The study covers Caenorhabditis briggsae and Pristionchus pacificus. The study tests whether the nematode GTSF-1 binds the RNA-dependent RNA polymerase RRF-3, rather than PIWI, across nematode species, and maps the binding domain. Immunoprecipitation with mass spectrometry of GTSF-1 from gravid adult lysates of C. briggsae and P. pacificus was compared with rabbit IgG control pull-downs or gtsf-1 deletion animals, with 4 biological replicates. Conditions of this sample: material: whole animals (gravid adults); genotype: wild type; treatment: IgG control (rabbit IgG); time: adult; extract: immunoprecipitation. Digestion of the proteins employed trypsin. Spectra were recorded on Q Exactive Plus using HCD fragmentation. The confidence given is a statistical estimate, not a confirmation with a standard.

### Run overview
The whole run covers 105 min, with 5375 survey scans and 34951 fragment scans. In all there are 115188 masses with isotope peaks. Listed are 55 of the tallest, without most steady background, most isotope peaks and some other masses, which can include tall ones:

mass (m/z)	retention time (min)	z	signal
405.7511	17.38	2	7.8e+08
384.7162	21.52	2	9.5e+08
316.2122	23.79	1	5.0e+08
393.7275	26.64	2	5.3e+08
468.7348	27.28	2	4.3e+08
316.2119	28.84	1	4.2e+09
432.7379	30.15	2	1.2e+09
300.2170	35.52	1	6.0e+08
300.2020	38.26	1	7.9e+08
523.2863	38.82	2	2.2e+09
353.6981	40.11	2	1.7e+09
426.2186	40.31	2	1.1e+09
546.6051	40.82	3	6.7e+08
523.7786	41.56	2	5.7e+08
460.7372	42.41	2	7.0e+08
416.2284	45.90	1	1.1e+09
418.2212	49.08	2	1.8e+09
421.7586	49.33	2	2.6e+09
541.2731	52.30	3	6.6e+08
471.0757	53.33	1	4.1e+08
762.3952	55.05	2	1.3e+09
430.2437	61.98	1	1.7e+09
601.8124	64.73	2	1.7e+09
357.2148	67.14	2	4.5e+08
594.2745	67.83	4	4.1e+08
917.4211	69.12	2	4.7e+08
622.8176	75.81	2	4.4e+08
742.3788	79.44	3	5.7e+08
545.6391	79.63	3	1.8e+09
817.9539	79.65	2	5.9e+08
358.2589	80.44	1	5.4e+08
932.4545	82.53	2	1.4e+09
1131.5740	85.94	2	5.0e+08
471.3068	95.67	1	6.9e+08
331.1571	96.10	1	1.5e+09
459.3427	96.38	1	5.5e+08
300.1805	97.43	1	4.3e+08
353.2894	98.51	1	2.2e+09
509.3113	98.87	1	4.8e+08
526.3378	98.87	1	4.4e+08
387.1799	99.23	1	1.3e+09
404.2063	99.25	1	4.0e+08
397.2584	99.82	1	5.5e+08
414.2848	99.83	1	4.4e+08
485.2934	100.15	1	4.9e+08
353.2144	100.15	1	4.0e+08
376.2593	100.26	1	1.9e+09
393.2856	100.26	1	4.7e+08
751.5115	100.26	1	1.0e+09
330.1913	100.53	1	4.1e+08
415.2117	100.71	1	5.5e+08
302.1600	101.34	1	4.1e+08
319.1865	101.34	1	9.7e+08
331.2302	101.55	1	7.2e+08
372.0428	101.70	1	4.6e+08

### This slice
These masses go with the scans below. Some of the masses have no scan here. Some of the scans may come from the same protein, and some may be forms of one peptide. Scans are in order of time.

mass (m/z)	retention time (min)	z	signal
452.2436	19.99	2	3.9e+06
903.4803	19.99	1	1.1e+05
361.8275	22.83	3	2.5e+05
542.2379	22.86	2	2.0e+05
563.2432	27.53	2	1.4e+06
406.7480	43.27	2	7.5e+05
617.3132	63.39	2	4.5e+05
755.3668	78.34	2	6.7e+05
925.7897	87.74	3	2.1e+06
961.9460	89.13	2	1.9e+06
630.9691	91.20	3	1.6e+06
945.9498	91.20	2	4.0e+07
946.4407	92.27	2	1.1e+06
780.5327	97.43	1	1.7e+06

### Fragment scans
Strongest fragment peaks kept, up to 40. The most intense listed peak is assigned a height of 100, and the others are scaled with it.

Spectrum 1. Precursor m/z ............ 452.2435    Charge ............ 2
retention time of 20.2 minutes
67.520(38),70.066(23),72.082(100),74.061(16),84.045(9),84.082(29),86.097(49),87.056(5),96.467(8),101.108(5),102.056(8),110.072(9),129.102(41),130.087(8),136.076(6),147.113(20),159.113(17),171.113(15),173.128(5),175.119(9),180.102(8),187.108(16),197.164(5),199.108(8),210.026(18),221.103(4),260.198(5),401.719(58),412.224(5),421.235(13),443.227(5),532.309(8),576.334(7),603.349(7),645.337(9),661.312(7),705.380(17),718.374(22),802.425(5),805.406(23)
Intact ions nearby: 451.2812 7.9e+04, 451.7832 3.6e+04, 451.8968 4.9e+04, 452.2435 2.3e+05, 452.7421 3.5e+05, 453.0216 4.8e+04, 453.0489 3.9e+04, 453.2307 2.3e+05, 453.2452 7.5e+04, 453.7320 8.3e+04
Call: TPESQTLK (high, 85%)
From: Let-2 (WBGene00107315, A0A2A6C679, Pristionchus pacificus)
Matched peaks:
y_7++ 401.719
imm(L/I) 86.097
y_1-H2O 129.102
imm(K-NH3) 84.082
imm(P) 70.066
y_1 147.113
y_6 705.380
a_1 74.061
a_2 171.113
imm(E-H2O) 84.045
b_2 199.108
y_1-NH3 130.087
imm(E) 102.056
y_5 576.334
y_2 260.198
y_7 802.425
imm(K) 101.108

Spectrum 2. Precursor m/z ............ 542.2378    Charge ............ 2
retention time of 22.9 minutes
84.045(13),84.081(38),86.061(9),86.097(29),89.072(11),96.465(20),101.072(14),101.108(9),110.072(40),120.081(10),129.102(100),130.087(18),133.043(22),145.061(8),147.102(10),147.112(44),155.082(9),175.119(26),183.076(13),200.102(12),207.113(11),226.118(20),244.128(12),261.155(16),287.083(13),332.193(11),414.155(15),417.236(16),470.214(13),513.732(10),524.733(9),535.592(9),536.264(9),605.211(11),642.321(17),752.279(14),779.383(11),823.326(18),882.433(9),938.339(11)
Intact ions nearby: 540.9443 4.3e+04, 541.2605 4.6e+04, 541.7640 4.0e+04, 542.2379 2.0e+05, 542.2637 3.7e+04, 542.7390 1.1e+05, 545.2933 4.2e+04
Call: GSC[+57.0215]HYFANK (very high, 99%)
From: Let-2 (WBGene00107315, A0A2A6C679, Pristionchus pacificus)
Matched peaks:
y_1-H2O 129.102
y_1 147.112
imm(H) 110.072
imm(K-NH3) 84.081
imm(C(cam)) 133.043
y_1-NH3 130.087
b_7 823.326
y_5 642.321
y_2 261.155
b_6 752.279
y_7++ 470.214
b_3-H2O 287.083
y_2-NH3 244.128
y_3 332.193
b_5 605.211
y_6 779.383
imm(F) 120.081
y_8++ 513.732
imm(K) 101.108
b_2 145.061

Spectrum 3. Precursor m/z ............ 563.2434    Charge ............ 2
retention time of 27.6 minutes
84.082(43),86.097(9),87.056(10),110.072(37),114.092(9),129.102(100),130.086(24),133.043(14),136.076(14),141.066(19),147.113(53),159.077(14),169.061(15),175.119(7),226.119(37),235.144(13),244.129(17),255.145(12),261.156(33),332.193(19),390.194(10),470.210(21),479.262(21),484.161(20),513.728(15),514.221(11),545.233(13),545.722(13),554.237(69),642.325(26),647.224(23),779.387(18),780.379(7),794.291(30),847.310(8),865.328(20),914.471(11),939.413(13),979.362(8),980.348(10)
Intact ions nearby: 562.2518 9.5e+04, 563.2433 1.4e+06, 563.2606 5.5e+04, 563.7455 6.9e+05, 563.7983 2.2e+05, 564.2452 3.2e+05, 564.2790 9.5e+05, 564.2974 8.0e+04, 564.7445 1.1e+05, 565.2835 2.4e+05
Compared with scan 2, the neutral mass is about 42.01 Da heavier. Recurring here: that scan's y_1, y_2, y_3, y_5, y_6, y_7++ and y_8++. Shifted by that mass: that scan's b_5 to 647.224, b_6 to 794.291, b_7 to 865.328.
Call: [+42.0106]-GSC[+57.0215]HYFANK (high, 90%)
From: Let-2 (WBGene00107315, A0A2A6C679, Pristionchus pacificus)
Matched peaks:
y_1-H2O 129.102
precursor-H2O++ 554.237
y_1 147.113
imm(K-NH3) 84.082
imm(H) 110.072
y_2 261.156
b_6 794.291
y_5 642.325
y_1-NH3 130.086
b_5 647.224
y_4 479.262
y_7++ 470.210
b_4 484.161
b_7 865.328
y_3 332.193
y_6 779.387
y_2-NH3 244.129
y_8++ 513.728
b_2-H2O 169.061
a_2 159.077
imm(Y) 136.076
imm(C(cam)) 133.043
y_7 939.413
y_6++ 390.194
imm(N) 87.056
b_7-H2O 847.310
b_8 979.362

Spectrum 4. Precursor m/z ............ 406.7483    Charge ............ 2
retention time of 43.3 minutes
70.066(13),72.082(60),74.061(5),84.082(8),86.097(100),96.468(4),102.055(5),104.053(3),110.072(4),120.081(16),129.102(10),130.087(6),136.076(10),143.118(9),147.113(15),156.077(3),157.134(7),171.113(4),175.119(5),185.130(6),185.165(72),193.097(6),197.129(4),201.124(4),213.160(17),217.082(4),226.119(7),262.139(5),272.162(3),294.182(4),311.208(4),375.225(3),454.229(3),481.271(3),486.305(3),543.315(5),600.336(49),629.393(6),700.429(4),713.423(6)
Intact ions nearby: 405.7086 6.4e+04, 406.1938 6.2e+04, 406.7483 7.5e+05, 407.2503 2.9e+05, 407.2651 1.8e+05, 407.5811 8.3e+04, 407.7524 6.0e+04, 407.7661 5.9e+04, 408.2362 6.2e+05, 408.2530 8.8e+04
Call: VIGPALDK (high, 90%)
From: Fatty acyl-CoA reductase (WBGene00117477, A0A454XZJ7, Pristionchus pacificus)
Matched peaks:
imm(L/I) 86.097
a_2 185.165
imm(V) 72.082
y_6 600.336
b_2 213.160
y_1 147.113
imm(P) 70.066
y_1-H2O 129.102
IG-CO internal 143.118
imm(K-NH3) 84.082
GPA internal 226.119
AL-CO internal 157.134
AL internal 185.130
y_7 713.423
y_1-NH3 130.087
y_5 543.315
y_2 262.139
IG internal 171.113
y_3 375.225
y_5++ 272.162

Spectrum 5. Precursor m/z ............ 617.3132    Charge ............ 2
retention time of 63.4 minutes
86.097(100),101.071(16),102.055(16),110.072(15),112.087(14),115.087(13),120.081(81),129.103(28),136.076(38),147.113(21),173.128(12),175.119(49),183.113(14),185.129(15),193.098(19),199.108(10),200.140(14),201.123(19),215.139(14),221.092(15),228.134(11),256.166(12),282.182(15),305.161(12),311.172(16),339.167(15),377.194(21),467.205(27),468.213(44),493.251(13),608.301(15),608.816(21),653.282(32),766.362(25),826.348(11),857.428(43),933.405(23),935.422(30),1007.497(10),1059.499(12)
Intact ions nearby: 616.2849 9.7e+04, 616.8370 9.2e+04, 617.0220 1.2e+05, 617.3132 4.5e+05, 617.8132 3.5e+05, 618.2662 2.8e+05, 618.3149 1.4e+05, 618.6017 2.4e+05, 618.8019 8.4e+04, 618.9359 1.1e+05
Call: none found

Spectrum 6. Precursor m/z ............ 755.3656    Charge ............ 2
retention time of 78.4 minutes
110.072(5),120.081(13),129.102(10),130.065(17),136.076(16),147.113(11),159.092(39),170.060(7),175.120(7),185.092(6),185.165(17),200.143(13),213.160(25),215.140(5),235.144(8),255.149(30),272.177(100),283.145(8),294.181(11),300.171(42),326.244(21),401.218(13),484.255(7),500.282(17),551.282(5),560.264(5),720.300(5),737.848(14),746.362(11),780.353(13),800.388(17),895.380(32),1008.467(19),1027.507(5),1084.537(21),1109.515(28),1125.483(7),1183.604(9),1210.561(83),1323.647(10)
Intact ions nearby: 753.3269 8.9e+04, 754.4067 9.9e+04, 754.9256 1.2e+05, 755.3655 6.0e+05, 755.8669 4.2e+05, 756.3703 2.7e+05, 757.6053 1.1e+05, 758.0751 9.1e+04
Call: WLTTIDNDQEFK (very high, 99%)
From: Let-2 (WBGene00107315, A0A2A6C679, Pristionchus pacificus)
Matched peaks:
a_2 272.177
y_10 1210.561
b_2 300.171
imm(W) 159.092
y_7 895.380
y_9 1109.515
y_8 1008.467
imm(F) 120.081
b_3 401.218
y_6 780.353
precursor-H2O++ 746.362
y_1 147.113
y_2 294.181
y_1-H2O 129.102
y_11 1323.647
b_4-H2O 484.255
LT internal 215.140
y_4 551.282

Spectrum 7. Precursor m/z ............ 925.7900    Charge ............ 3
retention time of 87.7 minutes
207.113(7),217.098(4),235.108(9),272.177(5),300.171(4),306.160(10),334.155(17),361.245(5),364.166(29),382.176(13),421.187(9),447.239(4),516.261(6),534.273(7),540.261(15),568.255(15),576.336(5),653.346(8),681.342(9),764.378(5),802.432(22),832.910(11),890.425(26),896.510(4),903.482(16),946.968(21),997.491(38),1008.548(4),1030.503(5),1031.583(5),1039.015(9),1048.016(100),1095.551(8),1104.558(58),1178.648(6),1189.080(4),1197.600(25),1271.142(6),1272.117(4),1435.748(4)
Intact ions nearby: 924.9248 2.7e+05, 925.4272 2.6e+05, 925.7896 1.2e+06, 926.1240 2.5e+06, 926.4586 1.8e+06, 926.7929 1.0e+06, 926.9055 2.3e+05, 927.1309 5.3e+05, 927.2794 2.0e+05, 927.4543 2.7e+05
Call: FSFWLTTIDNDQEFKTPESQTLK (very high, 99%)
From: Let-2 (WBGene00107315, A0A2A6C679, Pristionchus pacificus)
Matched peaks:
y_18++ 1048.016
y_19++ 1104.558
y_17++ 997.491
b_3-H2O 364.166
y_15++ 890.425
y_20++ 1197.600
y_7 802.432
y_16++ 946.968
FW internal 334.155
y_8 903.482
b_4 568.255
a_4 540.261
b_3 382.176
y_14++ 832.910
FW-CO internal 306.160
y_18-H2O++ 1039.015
b_2 235.108
b_5 681.342
SFW internal 421.187
y_19-H2O++ 1095.551
a_5 653.346
SFWL internal 534.273
a_2 207.113
y_10 1178.648
y_21++ 1271.142
WL-CO internal 272.177
y_5 576.336
b_6-H2O 764.378
y_9 1031.583
y_3 361.245
WL internal 300.171
y_12 1435.748
y_20-NH3++ 1189.080
b_2-H2O 217.098
FWL internal 447.239

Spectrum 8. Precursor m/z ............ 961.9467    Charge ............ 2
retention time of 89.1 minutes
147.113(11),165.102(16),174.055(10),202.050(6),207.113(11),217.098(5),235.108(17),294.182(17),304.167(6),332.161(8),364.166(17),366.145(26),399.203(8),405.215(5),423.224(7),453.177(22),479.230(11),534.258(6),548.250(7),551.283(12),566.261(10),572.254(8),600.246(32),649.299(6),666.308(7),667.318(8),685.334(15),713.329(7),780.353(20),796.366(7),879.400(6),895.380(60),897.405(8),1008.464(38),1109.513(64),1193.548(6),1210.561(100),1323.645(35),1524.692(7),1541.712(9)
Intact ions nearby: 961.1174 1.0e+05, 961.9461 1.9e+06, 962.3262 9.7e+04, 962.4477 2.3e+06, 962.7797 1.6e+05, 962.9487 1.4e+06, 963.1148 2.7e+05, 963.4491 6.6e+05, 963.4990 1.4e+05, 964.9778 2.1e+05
Relative to scan 6, the neutral mass is about 413.16 Da heavier. The peaks in common include scan 6's y_2, y_4, y_6, y_7, y_8, y_9, y_10 and y_11. Shifted by that mass: scan 6's b_2 to 713.329 (b_5 here).
Call: FSFW[+31.9898]LTTIDNDQEFK (high, 90%)
From: Let-2 (WBGene00107315, A0A2A6C679, Pristionchus pacificus)
Matched peaks:
y_10 1210.561
y_9 1109.513
y_7 895.380
y_8 1008.464
y_11 1323.645
b_4 600.246
FW[+31.9898] internal 366.145
SFW[+31.9898] internal 453.177
y_6 780.353
b_2 235.108
b_3-H2O 364.166
y_2 294.182
a_5 685.334
y_4 551.283
FW[+31.9898]L internal 479.230
a_2 207.113
y_1 147.113
SFW[+31.9898]L internal 566.261
y_12 1541.712
W[+31.9898]L internal 332.161
a_4 572.254
b_5 713.329
y_3 423.224
b_6-H2O 796.366
y_5 666.308
y_12-NH3 1524.692
y_14-H2O++ 879.400
y_4-NH3 534.258
W[+31.9898]L-CO internal 304.167
b_2-H2O 217.098
y_3-H2O 405.215

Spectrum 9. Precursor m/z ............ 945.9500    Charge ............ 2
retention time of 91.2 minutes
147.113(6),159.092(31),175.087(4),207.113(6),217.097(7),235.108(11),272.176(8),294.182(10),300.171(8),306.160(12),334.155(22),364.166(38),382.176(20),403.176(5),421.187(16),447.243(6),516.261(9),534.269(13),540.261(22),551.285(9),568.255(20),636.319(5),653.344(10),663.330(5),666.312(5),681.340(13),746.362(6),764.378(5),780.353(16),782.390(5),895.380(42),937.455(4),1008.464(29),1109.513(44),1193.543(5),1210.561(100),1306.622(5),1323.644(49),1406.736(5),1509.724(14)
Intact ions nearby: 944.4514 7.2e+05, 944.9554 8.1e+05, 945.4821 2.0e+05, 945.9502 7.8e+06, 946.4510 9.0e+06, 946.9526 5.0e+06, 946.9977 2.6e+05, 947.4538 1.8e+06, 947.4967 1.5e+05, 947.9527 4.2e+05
Relative to scan 8, the neutral mass is about 31.99 Da lighter. Shared peaks include scan 8's y_4, y_5, y_6, y_7, y_8, y_9, y_10 and y_11. Moved by the same mass: scan 8's b_4 to 568.255, b_5 to 681.340, y_12 to 1509.724.
Call: FSFWLTTIDNDQEFK (very high, 99%)
From: Let-2 (WBGene00107315, A0A2A6C679, Pristionchus pacificus)
Matched peaks:
y_10 1210.561
y_11 1323.644
y_9 1109.513
y_7 895.380
b_3-H2O 364.166
imm(W) 159.092
y_8 1008.464
FW internal 334.155
a_4 540.261
b_3 382.176
b_4 568.255
y_6 780.353
SFW internal 421.187
y_12 1509.724
b_5 681.340
SFWL internal 534.269
FW-CO internal 306.160
b_2 235.108
y_2 294.182
a_5 653.344
y_4 551.285
WL-CO internal 272.176
WL internal 300.171
b_2-H2O 217.097
y_12-H2O++ 746.362
a_2 207.113
y_1 147.113
y_5 666.312
b_6-H2O 764.378
y_10-NH3 1193.543
SFW-H2O internal 403.176
b_6 782.390
y_11-NH3 1306.622
b_5-H2O 663.330

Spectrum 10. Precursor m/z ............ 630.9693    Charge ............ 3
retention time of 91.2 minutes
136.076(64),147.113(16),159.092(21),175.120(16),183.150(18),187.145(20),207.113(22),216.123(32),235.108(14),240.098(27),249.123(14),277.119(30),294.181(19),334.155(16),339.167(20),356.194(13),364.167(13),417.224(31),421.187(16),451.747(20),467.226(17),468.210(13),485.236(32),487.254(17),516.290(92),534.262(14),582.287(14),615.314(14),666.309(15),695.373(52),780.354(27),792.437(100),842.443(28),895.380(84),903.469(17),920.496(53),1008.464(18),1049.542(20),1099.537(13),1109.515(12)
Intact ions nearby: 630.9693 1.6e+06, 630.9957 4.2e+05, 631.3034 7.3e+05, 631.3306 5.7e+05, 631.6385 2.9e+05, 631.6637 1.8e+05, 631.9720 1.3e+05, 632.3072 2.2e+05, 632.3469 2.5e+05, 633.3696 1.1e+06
Same neutral mass as scan 9, at another charge and at about the same time. Shared peaks include scan 9's b_2, y_1, y_2, y_5, y_6, y_7, y_8 and y_9.
Call: FSFWLTTIDNDQEFK (very high, 99%)
From: Let-2 (WBGene00107315, A0A2A6C679, Pristionchus pacificus)
Matched peaks:
y_7 895.380
y_6 780.354
a_2 207.113
imm(W) 159.092
y_2 294.181
y_8 1008.464
SFW internal 421.187
y_1 147.113
y_5 666.309
b_2 235.108
b_3-H2O 364.167
y_9 1109.515

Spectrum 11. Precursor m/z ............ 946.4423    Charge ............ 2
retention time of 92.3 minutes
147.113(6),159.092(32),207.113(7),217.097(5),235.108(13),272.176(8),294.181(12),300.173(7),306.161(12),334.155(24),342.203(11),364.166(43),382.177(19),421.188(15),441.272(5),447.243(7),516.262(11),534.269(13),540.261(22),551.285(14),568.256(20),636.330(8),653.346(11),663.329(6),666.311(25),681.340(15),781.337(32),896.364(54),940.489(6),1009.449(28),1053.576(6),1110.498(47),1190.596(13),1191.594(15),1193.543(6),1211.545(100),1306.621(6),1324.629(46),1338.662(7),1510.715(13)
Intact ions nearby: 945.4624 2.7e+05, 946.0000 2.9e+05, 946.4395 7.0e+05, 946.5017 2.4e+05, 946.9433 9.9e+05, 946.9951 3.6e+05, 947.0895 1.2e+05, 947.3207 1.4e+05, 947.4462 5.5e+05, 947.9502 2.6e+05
Relative to scan 10, the neutral mass is about 0.98 Da heavier. Recurring here: scan 10's b_2, y_1, y_2 and y_5. Moved by the same mass: that scan's y_6 to 781.337, y_7 to 896.364, y_8 to 1009.449, y_9 to 1110.498.
Call: FSFWLTTIDN[+0.9840]DQEFK (very high, 99%)
From: Let-2 (WBGene00107315, A0A2A6C679, Pristionchus pacificus)
Matched peaks:
y_10 1211.545
y_7 896.364
y_9 1110.498
y_11 1324.629
b_3-H2O 364.166
y_6 781.337
imm(W) 159.092
y_8 1009.449
y_5 666.311
FW internal 334.155
a_4 540.261
b_4 568.256
b_3 382.177
SFW internal 421.188
b_5 681.340
y_4 551.285
b_2 235.108
SFWL internal 534.269
y_12 1510.715
FW-CO internal 306.161
y_2 294.181
a_5 653.346
WL-CO internal 272.176
WL internal 300.173
FWL internal 447.243
a_2 207.113
y_1 147.113
b_5-H2O 663.329
y_11-H2O 1306.621
y_10-H2O 1193.543
b_2-H2O 217.097

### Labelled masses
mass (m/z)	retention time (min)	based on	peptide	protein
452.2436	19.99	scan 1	TPESQTLK	Let-2 (A0A2A6C679)
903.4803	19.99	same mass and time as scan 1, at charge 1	TPESQTLK	Let-2 (A0A2A6C679)
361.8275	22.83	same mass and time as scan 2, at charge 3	GSC[+57.0215]HYFANK	Let-2 (A0A2A6C679)
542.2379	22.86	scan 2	GSC[+57.0215]HYFANK	Let-2 (A0A2A6C679)
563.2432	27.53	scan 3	[+42.0106]-GSC[+57.0215]HYFANK	Let-2 (A0A2A6C679)
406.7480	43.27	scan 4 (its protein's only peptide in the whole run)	VIGPALDK	Fatty acyl-CoA reductase (A0A454XZJ7) (rests on one peptide)
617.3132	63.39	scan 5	not assigned	-
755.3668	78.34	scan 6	WLTTIDNDQEFK	Let-2 (A0A2A6C679)
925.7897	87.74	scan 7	FSFWLTTIDNDQEFKTPESQTLK	Let-2 (A0A2A6C679)
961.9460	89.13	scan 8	FSFW[+31.9898]LTTIDNDQEFK	Let-2 (A0A2A6C679)
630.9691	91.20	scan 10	FSFWLTTIDNDQEFK	Let-2 (A0A2A6C679)
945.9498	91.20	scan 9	FSFWLTTIDNDQEFK	Let-2 (A0A2A6C679)
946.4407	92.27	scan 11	FSFWLTTIDN[+0.9840]DQEFK	Let-2 (A0A2A6C679)
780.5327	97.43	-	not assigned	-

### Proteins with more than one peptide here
- Scans 1, 2, 3, 6, 7, 8, 9, 10 and 11: 5 peptides of Let-2 (WBGene00107315, A0A2A6C679, Pristionchus pacificus). These scans cover residues 1701-1732 of its 1754 residues.